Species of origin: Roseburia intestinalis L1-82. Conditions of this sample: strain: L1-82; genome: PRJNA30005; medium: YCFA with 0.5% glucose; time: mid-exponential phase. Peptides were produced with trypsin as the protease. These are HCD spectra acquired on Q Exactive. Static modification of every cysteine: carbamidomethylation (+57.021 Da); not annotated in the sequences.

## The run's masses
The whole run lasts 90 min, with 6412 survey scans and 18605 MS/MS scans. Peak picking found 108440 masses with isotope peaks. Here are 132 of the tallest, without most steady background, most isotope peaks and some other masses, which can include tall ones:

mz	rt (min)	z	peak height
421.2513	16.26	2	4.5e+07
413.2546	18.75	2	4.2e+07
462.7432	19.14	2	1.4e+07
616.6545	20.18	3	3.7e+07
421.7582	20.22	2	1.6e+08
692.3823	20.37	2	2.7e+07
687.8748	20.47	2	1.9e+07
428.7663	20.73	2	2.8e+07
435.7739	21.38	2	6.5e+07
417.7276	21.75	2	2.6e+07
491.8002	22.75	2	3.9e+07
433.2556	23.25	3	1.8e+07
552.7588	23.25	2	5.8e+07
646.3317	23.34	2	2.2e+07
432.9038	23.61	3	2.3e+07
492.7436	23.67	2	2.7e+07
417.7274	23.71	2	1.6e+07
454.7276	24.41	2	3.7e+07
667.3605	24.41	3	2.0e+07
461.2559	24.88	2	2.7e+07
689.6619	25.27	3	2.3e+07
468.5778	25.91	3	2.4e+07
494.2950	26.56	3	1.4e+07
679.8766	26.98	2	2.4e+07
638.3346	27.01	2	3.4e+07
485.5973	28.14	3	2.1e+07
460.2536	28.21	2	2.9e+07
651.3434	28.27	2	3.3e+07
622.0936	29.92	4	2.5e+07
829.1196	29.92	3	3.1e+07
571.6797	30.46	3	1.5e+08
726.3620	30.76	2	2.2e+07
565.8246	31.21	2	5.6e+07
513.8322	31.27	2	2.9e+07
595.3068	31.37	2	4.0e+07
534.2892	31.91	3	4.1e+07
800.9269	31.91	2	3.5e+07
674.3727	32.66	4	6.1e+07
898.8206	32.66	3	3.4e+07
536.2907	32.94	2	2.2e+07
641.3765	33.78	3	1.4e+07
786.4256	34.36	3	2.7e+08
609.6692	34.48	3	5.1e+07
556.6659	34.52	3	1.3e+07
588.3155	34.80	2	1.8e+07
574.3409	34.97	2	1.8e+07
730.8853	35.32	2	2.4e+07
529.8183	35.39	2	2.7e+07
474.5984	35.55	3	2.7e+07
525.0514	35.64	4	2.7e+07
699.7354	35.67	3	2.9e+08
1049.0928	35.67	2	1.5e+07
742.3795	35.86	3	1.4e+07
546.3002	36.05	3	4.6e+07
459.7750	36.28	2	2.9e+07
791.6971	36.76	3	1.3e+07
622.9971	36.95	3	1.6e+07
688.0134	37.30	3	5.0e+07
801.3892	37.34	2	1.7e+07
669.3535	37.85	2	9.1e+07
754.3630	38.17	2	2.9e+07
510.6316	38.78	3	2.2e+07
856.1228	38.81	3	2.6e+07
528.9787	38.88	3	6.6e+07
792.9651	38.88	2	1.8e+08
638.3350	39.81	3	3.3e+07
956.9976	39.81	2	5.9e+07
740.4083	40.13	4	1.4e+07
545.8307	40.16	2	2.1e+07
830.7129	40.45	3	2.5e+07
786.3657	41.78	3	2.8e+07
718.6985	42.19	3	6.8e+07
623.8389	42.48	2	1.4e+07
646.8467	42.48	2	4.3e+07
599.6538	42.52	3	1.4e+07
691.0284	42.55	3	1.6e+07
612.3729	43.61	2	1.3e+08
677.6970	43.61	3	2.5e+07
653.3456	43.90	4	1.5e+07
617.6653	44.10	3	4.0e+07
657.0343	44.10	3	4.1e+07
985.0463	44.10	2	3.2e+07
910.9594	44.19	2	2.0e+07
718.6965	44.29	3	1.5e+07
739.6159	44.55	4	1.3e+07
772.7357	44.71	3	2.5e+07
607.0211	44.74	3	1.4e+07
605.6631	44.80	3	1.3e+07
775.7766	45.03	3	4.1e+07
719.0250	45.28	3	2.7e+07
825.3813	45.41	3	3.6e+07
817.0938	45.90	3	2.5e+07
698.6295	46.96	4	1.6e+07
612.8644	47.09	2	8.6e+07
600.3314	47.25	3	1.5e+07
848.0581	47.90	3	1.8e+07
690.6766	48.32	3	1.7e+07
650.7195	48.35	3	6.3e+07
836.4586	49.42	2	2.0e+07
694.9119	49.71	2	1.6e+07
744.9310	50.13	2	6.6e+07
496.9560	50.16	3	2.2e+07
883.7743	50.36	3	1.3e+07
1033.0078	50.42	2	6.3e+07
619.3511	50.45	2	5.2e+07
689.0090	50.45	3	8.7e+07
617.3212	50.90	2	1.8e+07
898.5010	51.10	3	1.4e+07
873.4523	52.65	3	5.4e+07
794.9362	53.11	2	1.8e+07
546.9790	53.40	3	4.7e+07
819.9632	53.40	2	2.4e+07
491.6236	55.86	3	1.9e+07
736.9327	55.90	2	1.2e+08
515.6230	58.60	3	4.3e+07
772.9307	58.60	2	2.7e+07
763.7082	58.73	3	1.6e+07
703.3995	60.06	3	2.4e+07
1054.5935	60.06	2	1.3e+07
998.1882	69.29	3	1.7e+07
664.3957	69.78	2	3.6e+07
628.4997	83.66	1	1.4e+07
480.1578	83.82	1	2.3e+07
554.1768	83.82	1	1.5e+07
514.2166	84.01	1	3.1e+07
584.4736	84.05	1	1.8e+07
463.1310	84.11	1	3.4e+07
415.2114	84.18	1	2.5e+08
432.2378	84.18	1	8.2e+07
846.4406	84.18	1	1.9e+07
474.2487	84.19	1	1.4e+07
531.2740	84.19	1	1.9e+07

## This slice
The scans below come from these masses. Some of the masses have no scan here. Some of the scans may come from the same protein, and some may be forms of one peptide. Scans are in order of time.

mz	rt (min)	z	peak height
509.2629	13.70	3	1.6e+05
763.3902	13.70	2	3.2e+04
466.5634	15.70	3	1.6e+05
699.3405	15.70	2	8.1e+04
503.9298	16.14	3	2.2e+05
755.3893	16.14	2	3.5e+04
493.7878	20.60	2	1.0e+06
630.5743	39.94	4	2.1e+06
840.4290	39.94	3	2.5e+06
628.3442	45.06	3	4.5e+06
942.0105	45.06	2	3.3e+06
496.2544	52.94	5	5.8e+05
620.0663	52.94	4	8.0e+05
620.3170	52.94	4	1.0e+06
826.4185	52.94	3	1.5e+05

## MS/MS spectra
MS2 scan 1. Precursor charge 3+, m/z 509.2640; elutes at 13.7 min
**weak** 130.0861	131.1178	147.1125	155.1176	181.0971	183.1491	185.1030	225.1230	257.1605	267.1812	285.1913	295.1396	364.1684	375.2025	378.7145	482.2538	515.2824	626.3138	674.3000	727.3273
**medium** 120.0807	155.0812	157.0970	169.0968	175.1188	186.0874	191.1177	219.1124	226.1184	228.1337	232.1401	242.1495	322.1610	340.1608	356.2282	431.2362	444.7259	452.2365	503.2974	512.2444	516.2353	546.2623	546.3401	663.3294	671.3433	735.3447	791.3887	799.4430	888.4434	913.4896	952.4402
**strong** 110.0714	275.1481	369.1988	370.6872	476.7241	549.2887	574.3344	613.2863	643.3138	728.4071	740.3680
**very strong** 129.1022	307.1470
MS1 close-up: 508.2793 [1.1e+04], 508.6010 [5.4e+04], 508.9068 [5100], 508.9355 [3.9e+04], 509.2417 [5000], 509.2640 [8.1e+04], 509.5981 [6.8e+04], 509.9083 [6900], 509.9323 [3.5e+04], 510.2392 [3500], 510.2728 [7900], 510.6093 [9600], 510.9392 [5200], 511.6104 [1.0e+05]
First choice: KGVAFAPGANPM(ox)HGR 0.99
Assignments:
m/z 175.1188: y1
m/z 232.1401: y2
m/z 369.1988: y3
m/z 185.1030: y3 2+
m/z 516.2353: y4
m/z 613.2863: y5
m/z 307.1470: y5 2+
m/z 727.3273: y6
m/z 364.1684: y6 2+
m/z 952.4402: y9
m/z 476.7241: y9 2+
m/z 512.2444: y10 2+
m/z 285.1913: b3
m/z 356.2282: b4
m/z 503.2974: b5
m/z 574.3344: b6
m/z 728.4071: b8
m/z 799.4430: b9
m/z 913.4896: b10
m/z 452.2365: y4-CH4SO
m/z 549.2887: y5-CH4SO
m/z 275.1481: y5-CH4SO 2+
m/z 663.3294: y6-CH4SO
m/z 791.3887: y8-CH4SO
m/z 888.4434: y9-CH4SO
m/z 444.7259: y9-CH4SO 2+
m/z 169.0968: b2-NH3
m/z 267.1812: b3-H2O
m/z 546.3401: a6
m/z 129.1022: GV-CO internal
m/z 155.0812: PG internal
m/z 157.0970: GV internal
m/z 186.0874: AN internal
m/z 191.1177: AF-CO internal
m/z 219.1124: AF internal
m/z 226.1184: APG internal
m/z 228.1337: GVA internal
m/z 340.1608: PGAN internal
m/z 375.2025: GVAF internal
m/z 110.0714: imm. H
m/z 120.0807: imm. F

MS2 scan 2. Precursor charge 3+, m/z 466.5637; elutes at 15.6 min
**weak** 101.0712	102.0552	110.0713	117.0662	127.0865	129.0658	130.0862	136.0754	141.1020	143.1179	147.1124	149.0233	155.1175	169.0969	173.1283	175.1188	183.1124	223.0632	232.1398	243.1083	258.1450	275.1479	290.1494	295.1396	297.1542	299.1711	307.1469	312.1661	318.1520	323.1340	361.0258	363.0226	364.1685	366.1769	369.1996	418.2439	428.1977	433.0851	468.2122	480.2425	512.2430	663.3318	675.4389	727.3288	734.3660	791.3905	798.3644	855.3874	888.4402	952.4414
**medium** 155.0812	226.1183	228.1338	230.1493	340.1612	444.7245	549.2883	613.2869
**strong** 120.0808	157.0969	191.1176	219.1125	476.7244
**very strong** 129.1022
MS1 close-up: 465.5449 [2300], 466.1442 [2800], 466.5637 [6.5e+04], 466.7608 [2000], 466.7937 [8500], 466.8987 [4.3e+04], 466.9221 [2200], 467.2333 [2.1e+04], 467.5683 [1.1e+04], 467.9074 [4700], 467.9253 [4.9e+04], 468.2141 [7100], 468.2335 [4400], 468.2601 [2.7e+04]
Compared with scan 1, the neutral mass is about 128.10 Da lighter. The peaks in common include scan 1's y3, y5, y5 2+, y6, y6 2+, y9, y9 2+ and y10 2+. Moved by the same mass: that scan's b4 to 228.1338 (b3 here).
First choice: GVAFAPGANPM(ox)HGR 0.99
Assignments:
m/z 175.1188: y1
m/z 232.1398: y2
m/z 369.1996: y3
m/z 613.2869: y5
m/z 307.1469: y5 2+
m/z 727.3288: y6
m/z 364.1685: y6 2+
m/z 798.3644: y7
m/z 855.3874: y8
m/z 428.1977: y8 2+
m/z 952.4414: y9
m/z 476.7244: y9 2+
m/z 512.2430: y10 2+
m/z 157.0969: b2
m/z 228.1338: b3
m/z 549.2883: y5-CH4SO
m/z 275.1479: y5-CH4SO 2+
m/z 663.3318: y6-CH4SO
m/z 734.3660: y7-CH4SO
m/z 791.3905: y8-CH4SO
m/z 888.4402: y9-CH4SO
m/z 444.7245: y9-CH4SO 2+
m/z 468.2122: y9-NH3 2+
m/z 480.2425: y10-CH4SO 2+
m/z 129.1022: a2
m/z 101.0712: GA-CO internal
m/z 127.0865: PG-CO internal
m/z 129.0658: GA internal
m/z 141.1020: AP-CO internal
m/z 155.0812: PG internal
m/z 169.0969: AP internal
m/z 191.1176: AF-CO internal
m/z 219.1125: AF internal
m/z 226.1183: APG internal
m/z 243.1083: GAN internal
m/z 290.1494: AFA internal
m/z 297.1542: APGA internal
m/z 340.1612: PGAN internal
m/z 110.0713: imm. H
m/z 120.0808: imm. F

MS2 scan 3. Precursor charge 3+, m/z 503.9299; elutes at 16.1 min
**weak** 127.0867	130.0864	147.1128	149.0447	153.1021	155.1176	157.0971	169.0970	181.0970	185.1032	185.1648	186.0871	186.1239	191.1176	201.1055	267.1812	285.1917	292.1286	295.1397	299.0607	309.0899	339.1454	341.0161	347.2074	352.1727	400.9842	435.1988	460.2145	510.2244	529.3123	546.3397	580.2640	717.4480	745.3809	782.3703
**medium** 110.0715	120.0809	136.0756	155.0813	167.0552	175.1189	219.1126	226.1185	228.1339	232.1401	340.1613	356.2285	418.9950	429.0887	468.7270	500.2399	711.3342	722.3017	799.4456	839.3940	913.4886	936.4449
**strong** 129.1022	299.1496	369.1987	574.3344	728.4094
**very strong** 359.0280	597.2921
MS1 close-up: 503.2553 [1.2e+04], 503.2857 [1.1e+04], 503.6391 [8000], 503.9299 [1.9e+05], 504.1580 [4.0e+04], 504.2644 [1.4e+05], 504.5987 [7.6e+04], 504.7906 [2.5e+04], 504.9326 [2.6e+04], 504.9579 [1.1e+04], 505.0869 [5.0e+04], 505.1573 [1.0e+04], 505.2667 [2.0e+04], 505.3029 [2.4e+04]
Compared with scan 1, the neutral mass is about 16.00 Da lighter. Recurring here: that scan's b6, b8, b9, b10, y1, y2, y3 and y3 2+. Moved by the same mass, divided by the ion's charge: scan 1's y4 to 500.2399, y5 to 597.2921, y5 2+ to 299.1496, y6 to 711.3342, y9 to 936.4449.
First choice: KGVAFAPGANPMHGR 0.99
Assignments:
m/z 175.1189: y1
m/z 232.1401: y2
m/z 369.1987: y3
m/z 185.1032: y3 2+
m/z 500.2399: y4
m/z 597.2921: y5
m/z 299.1496: y5 2+
m/z 711.3342: y6
m/z 782.3703: y7
m/z 839.3940: y8
m/z 936.4449: y9
m/z 468.7270: y9 2+
m/z 186.1239: b2
m/z 285.1917: b3
m/z 356.2285: b4
m/z 574.3344: b6
m/z 728.4094: b8
m/z 799.4456: b9
m/z 913.4886: b10
m/z 352.1727: y3-NH3
m/z 580.2640: y5-NH3
m/z 460.2145: y9-NH3 2+
m/z 169.0970: b2-NH3
m/z 267.1812: b3-H2O
m/z 546.3397: a6
m/z 127.0867: PG-CO internal
m/z 129.1022: GV-CO internal
m/z 155.0813: PG internal
m/z 157.0971: GV internal
m/z 186.0871: AN internal
m/z 191.1176: AF-CO internal
m/z 219.1126: AF internal
m/z 226.1185: APG internal
m/z 228.1339: GVA internal
m/z 340.1613: PGAN internal
m/z 110.0715: imm. H
m/z 120.0809: imm. F

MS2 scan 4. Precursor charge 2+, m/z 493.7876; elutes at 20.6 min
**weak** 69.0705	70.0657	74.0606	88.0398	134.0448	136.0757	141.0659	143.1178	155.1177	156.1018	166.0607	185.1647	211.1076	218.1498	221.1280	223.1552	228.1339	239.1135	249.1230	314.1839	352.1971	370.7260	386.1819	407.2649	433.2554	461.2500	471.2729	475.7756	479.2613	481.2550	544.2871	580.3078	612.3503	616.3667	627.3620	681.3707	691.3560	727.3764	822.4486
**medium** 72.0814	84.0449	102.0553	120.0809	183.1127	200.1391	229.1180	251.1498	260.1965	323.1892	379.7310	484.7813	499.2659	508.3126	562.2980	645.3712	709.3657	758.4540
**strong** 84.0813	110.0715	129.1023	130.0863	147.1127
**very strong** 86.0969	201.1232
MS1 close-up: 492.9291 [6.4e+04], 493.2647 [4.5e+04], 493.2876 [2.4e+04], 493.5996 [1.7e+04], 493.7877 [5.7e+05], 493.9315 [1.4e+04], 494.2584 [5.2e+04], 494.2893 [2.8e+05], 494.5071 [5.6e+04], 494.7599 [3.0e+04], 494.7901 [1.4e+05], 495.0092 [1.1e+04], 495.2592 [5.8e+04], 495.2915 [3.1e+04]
First choice: EVLHTFIK 0.99
Assignments:
m/z 147.1127: y1
m/z 260.1965: y2
m/z 407.2649: y3
m/z 508.3126: y4
m/z 645.3712: y5
m/z 323.1892: y5 2+
m/z 758.4540: y6
m/z 379.7310: y6 2+
m/z 229.1180: b2
m/z 479.2613: b4
m/z 580.3078: b5
m/z 727.3764: b6
m/z 129.1023: y1-H2O
m/z 130.0863: y1-NH3
m/z 627.3620: y5-H2O
m/z 314.1839: y5-H2O 2+
m/z 370.7260: y6-H2O 2+
m/z 211.1076: b2-H2O
m/z 461.2500: b4-H2O
m/z 562.2980: b5-H2O
m/z 709.3657: b6-H2O
m/z 822.4486: b7-H2O
m/z 102.0553: a1
m/z 201.1232: a2
m/z 484.7813: p-H2O 2+
m/z 221.1280: TF-CO internal
m/z 223.1552: LH-CO internal
m/z 239.1135: HT internal
m/z 249.1230: TF internal
m/z 251.1498: LH internal
m/z 352.1971: LHT internal
m/z 386.1819: HTF internal
m/z 499.2659: LHTF internal
m/z 72.0814: imm. V
m/z 74.0606: imm. T
m/z 84.0449: imm. E-H2O
m/z 84.0813: imm. K-NH3
m/z 86.0969: imm. L/I
m/z 110.0715: imm. H
m/z 120.0809: imm. F

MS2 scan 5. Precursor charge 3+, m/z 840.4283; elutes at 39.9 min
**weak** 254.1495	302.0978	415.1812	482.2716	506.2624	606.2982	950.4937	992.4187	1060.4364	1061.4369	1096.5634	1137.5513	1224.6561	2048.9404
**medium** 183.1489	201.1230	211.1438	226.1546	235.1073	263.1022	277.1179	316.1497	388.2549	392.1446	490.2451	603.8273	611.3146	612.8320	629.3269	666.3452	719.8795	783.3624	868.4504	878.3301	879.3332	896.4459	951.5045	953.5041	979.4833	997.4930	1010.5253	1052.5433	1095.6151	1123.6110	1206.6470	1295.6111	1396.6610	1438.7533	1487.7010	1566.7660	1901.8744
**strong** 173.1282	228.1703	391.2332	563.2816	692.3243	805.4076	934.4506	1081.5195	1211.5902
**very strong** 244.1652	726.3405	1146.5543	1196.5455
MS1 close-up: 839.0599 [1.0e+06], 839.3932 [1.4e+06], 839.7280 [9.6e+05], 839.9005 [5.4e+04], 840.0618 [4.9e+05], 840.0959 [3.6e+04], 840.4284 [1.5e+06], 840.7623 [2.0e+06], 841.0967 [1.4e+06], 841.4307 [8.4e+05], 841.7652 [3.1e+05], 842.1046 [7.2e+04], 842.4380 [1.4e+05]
First choice: VKPIRDEN(deam)GITVDFEIEGDFPK 0.95
Assignments:
m/z 244.1652: y2
m/z 391.2332: y3
m/z 506.2624: y4
m/z 563.2816: y5
m/z 692.3243: y6
m/z 805.4076: y7
m/z 934.4506: y8
m/z 1081.5195: y9
m/z 1196.5455: y10
m/z 1295.6111: y11
m/z 1396.6610: y12
m/z 1566.7660: y14
m/z 1146.5543: y20 2+
m/z 228.1703: b2
m/z 953.5041: b8
m/z 1010.5253: b9
m/z 1123.6110: b10
m/z 1224.6561: b11
m/z 612.8320: b11 2+
m/z 1438.7533: b13
m/z 719.8795: b13 2+
m/z 226.1546: y2-H2O
m/z 1137.5513: y20-H2O 2+
m/z 211.1438: b2-NH3
m/z 1206.6470: b11-H2O
m/z 603.8273: b11-H2O 2+
m/z 1095.6151: a10
m/z 173.1282: TV-CO internal
m/z 201.1230: TV internal
m/z 235.1073: DF-CO internal
m/z 263.1022: DF internal
m/z 277.1179: FE internal
m/z 302.0978: EN(deam)G internal
m/z 316.1497: TVD internal
m/z 392.1446: DFE internal
m/z 415.1812: EN(deam)GI internal
m/z 482.2716: PIRD internal
m/z 611.3146: PIRDE internal
m/z 726.3405: PIRDEN(deam) internal

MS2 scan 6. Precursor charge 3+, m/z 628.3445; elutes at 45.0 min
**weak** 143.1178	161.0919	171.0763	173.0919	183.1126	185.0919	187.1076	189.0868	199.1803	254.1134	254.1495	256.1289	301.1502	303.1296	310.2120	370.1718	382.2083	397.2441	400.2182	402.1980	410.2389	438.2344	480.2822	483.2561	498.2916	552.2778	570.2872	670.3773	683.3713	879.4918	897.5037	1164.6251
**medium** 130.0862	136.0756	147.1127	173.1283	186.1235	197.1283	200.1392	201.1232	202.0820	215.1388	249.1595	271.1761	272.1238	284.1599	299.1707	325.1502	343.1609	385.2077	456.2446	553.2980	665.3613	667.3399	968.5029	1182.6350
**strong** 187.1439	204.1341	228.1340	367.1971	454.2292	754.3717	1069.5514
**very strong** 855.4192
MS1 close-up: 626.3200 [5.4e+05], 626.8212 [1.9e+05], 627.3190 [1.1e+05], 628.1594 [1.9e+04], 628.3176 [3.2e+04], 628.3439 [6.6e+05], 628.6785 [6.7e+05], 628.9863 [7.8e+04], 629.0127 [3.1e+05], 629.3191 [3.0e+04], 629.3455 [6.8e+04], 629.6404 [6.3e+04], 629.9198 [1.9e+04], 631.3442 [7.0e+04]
First choice: GGIATTSILTITSNVSYGK 0.99
Assignments:
m/z 147.1127: y1
m/z 204.1341: y2
m/z 367.1971: y3
m/z 454.2292: y4
m/z 553.2980: y5
m/z 667.3399: y6
m/z 754.3717: y7
m/z 855.4192: y8
m/z 968.5029: y9
m/z 1069.5514: y10
m/z 1182.6350: y11
m/z 228.1340: b3
m/z 299.1707: b4
m/z 400.2182: b5
m/z 130.0862: y1-NH3
m/z 186.1235: y2-H2O
m/z 187.1076: y2-NH3
m/z 1164.6251: y11-H2O
m/z 382.2083: b5-H2O
m/z 483.2561: b6-H2O
m/z 570.2872: b7-H2O
m/z 683.3713: b8-H2O
m/z 897.5037: b10-H2O
m/z 200.1392: a3
m/z 271.1761: a4
m/z 161.0919: TS-CO internal
m/z 171.0763: TS-H2O internal
m/z 173.0919: AT internal
m/z 173.1283: SI-CO internal
m/z 183.1126: SI-H2O internal
m/z 187.1439: LT-CO internal
m/z 189.0868: TS internal
m/z 197.1283: LT-H2O internal
m/z 201.1232: SI internal
m/z 202.0820: SN internal
m/z 215.1388: LT internal
m/z 301.1502: SNV internal
m/z 303.1296: TSN internal
m/z 402.1980: TSNV internal
m/z 136.0756: imm. Y

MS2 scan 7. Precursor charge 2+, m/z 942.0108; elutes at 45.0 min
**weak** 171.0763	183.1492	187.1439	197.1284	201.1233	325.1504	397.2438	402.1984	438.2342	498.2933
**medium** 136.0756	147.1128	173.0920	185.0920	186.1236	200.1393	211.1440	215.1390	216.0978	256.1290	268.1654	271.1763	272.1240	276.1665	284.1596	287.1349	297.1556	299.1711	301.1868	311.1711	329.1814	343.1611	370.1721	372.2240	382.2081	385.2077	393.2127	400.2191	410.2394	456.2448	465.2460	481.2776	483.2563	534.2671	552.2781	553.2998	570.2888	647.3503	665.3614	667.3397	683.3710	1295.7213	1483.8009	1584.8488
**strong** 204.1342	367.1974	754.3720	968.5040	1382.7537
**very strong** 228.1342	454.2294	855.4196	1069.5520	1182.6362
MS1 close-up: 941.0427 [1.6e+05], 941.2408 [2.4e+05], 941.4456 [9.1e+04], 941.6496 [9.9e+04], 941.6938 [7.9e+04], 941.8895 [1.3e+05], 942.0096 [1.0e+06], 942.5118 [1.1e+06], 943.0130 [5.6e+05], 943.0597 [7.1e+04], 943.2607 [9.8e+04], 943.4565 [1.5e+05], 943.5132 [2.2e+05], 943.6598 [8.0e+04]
Same neutral mass as scan 6, at another charge and at about the same time. Shared peaks include scan 6's y4, y5, y6, y7, y8, y9, y10 and y11.
First choice: GGIATTSILTITSNVSYGK 0.99
Assignments:
m/z 147.1128: y1
m/z 204.1342: y2
m/z 367.1974: y3
m/z 454.2294: y4
m/z 553.2998: y5
m/z 667.3397: y6
m/z 754.3720: y7
m/z 855.4196: y8
m/z 968.5040: y9
m/z 1069.5520: y10
m/z 1182.6362: y11
m/z 1295.7213: y12
m/z 1382.7537: y13
m/z 1483.8009: y14
m/z 1584.8488: y15
m/z 228.1342: b3
m/z 299.1711: b4
m/z 400.2191: b5
m/z 186.1236: y2-H2O
m/z 382.2081: b5-H2O
m/z 483.2563: b6-H2O
m/z 570.2888: b7-H2O
m/z 683.3710: b8-H2O
m/z 200.1393: a3
m/z 271.1763: a4
m/z 372.2240: a5
m/z 173.0920: AT internal
m/z 187.1439: LT-CO internal
m/z 197.1284: LT-H2O internal
m/z 201.1233: SI internal
m/z 215.1390: LT internal
m/z 402.1984: TSNV internal
m/z 136.0756: imm. Y

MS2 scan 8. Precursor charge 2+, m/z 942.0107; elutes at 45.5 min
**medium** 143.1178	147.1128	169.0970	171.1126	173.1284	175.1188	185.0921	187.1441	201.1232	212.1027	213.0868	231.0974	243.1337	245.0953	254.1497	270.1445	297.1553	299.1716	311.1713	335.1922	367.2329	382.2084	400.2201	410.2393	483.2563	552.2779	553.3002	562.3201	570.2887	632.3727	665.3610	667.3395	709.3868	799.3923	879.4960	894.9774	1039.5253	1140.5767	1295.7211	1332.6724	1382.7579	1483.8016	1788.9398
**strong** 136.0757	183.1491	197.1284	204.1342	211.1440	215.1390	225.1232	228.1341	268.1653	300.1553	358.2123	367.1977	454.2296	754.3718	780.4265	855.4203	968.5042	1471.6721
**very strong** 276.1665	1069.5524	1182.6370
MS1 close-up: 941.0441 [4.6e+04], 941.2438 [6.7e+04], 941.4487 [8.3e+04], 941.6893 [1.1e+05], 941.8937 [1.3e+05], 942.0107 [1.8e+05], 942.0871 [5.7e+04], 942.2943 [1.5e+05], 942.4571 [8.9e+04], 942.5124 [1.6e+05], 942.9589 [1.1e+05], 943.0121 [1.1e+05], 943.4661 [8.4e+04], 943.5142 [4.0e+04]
Same precursor as scan 7 and at about the same time. Recurring here: that scan's y7, y8, y9, y10, y11, y12, y13 and y14.
First choice: GGIATTSILTITSNVSYGK 0.99
Assignments:
m/z 147.1128: y1
m/z 204.1342: y2
m/z 367.1977: y3
m/z 454.2296: y4
m/z 553.3002: y5
m/z 667.3395: y6
m/z 754.3718: y7
m/z 855.4203: y8
m/z 968.5042: y9
m/z 1069.5524: y10
m/z 1182.6370: y11
m/z 1295.7211: y12
m/z 1382.7579: y13
m/z 1483.8016: y14
m/z 228.1341: b3
m/z 299.1716: b4
m/z 400.2201: b5
m/z 382.2084: b5-H2O
m/z 483.2563: b6-H2O
m/z 570.2887: b7-H2O
m/z 136.0757: imm. Y

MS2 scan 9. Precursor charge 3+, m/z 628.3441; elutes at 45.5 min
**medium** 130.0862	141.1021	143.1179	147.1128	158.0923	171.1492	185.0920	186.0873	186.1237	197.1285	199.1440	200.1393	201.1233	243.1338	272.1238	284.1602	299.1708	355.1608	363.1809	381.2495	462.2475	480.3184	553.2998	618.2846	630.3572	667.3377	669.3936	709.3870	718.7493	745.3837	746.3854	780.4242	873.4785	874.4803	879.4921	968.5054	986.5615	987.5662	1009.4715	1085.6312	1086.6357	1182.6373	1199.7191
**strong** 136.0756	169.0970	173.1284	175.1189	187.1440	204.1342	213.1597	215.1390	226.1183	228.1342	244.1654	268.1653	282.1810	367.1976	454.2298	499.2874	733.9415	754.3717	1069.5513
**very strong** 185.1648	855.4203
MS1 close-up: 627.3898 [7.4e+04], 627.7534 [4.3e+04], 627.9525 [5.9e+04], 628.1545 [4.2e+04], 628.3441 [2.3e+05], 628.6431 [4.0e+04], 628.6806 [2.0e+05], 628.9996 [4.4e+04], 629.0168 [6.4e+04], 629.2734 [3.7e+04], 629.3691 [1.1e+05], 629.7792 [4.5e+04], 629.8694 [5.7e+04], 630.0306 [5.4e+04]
Same precursor as scan 6. Shared peaks include that scan's y4, y5, y6, y7, y8, y9, y10 and y11.
First choice: GGIATTSILTITSNVSYGK 0.99
Assignments:
m/z 147.1128: y1
m/z 204.1342: y2
m/z 367.1976: y3
m/z 454.2298: y4
m/z 553.2998: y5
m/z 667.3377: y6
m/z 754.3717: y7
m/z 855.4203: y8
m/z 968.5054: y9
m/z 1069.5513: y10
m/z 1182.6373: y11
m/z 228.1342: b3
m/z 299.1708: b4
m/z 130.0862: y1-NH3
m/z 186.1237: y2-H2O
m/z 200.1393: a3
m/z 136.0756: imm. Y

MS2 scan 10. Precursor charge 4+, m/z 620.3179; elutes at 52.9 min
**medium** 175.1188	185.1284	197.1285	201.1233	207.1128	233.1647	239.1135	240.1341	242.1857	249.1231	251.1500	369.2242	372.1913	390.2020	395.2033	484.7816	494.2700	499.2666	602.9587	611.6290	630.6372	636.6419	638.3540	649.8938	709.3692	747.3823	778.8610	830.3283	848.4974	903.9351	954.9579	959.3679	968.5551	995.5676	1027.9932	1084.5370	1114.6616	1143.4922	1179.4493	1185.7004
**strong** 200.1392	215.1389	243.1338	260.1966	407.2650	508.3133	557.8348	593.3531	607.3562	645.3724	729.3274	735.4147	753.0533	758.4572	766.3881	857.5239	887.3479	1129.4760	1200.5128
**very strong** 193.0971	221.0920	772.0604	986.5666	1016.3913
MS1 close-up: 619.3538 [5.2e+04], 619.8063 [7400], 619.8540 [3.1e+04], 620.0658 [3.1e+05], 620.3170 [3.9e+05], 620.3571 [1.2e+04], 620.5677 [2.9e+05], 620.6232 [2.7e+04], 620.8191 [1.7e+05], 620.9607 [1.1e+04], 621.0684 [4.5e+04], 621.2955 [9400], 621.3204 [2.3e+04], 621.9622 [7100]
First choice: YGNDDDRVDEIAKEVLHTFIK via the M+1 peak 0.99
Assignments:
m/z 260.1966: y2
m/z 407.2650: y3
m/z 508.3133: y4
m/z 645.3724: y5
m/z 758.4572: y6
m/z 857.5239: y7
m/z 986.5666: y8
m/z 1114.6616: y9
m/z 557.8348: y9 2+
m/z 1185.7004: y10
m/z 593.3531: y10 2+
m/z 649.8938: y11 2+
m/z 638.3540: y16 3+
m/z 753.0533: y19 3+
m/z 772.0604: y20 3+
m/z 221.0920: b2
m/z 1179.4493: b10
m/z 611.6290: b16 3+
m/z 242.1857: y2-H2O
m/z 968.5551: y8-H2O
m/z 484.7816: y8-H2O 2+
m/z 193.0971: a2
m/z 185.1284: IA internal
m/z 200.1392: AK internal
m/z 215.1389: EI-CO internal
m/z 239.1135: HT internal
m/z 243.1338: EI internal
m/z 249.1231: TF internal
m/z 251.1500: LH internal
m/z 499.2666: LHTF internal

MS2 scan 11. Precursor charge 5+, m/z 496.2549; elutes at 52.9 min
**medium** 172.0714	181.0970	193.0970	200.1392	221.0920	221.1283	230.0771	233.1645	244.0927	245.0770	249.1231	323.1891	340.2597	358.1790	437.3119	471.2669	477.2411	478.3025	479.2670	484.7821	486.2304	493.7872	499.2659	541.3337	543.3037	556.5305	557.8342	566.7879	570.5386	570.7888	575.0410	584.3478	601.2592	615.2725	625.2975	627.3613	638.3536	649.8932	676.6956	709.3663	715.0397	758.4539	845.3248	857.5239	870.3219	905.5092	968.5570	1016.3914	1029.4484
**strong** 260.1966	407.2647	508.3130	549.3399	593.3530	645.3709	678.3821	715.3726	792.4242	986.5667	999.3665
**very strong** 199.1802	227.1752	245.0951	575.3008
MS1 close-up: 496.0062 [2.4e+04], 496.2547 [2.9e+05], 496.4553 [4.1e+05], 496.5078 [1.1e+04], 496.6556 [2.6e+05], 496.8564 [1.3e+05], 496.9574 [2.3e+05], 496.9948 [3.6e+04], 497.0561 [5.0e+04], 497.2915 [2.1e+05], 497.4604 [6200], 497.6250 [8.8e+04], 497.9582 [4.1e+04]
Relative to scan 4, this peptide measures about 1490.68 Da heavier. Shared peaks include that scan's y2, y3, y4, y5, y5 2+ and y6.
First choice: YGNDDDRVDEIAKEVLHTFIK 0.99
Assignments:
m/z 260.1966: y2
m/z 407.2647: y3
m/z 508.3130: y4
m/z 645.3709: y5
m/z 323.1891: y5 2+
m/z 758.4539: y6
m/z 857.5239: y7
m/z 986.5667: y8
m/z 493.7872: y8 2+
m/z 557.8342: y9 2+
m/z 593.3530: y10 2+
m/z 649.8932: y11 2+
m/z 638.3536: y16 3+
m/z 676.6956: y17 3+
m/z 715.0397: y18 3+
m/z 221.0920: b2
m/z 627.3613: y5-H2O
m/z 968.5570: y8-H2O
m/z 484.7821: y8-H2O 2+
m/z 584.3478: y10-H2O 2+
m/z 193.0970: a2
m/z 486.2304: DDRV internal
m/z 499.2659: LHTF internal
m/z 715.3726: y18 3+ M+1
Likely interfering peptide: ILIPM(ox)INEAAFIK/3 at m/z 496.96, with b2 227.1752, b3 340.2597, b4 437.3119, y4 478.3025, y5 549.3399, y6 678.3821, y7 792.4242, y8 905.5092

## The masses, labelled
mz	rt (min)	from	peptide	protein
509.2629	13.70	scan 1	KGVAFAPGANPM(ox)HGR	pflB
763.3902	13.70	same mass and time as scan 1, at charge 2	KGVAFAPGANPM(ox)HGR	pflB
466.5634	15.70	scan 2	GVAFAPGANPM(ox)HGR	pflB
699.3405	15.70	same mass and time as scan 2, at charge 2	GVAFAPGANPM(ox)HGR	pflB
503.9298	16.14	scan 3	KGVAFAPGANPMHGR	pflB
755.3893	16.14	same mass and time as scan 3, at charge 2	KGVAFAPGANPMHGR	pflB
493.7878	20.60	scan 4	EVLHTFIK	pflB
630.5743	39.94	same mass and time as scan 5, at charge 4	VKPIRDEN(deam)GITVDFEIEGDFPK	pflB
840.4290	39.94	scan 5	VKPIRDEN(deam)GITVDFEIEGDFPK	pflB
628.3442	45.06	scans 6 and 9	GGIATTSILTITSNVSYGK	pflB
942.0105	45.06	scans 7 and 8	GGIATTSILTITSNVSYGK	pflB
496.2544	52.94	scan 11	YGNDDDRVDEIAKEVLHTFIK	pflB
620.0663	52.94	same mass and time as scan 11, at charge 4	YGNDDDRVDEIAKEVLHTFIK	pflB
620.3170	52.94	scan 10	YGNDDDRVDEIAKEVLHTFIK via the M+1 peak	pflB
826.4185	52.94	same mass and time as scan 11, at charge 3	YGNDDDRVDEIAKEVLHTFIK	pflB

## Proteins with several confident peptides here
- Scans 1, 2, 3, 4, 5, 6, 7, 8, 9, 10 and 11: 6 peptides of Formate acetyltransferase (pflB, C7G8N9). These scans cover residues 553-595, 605-623 and 634-648 of its 763 residues.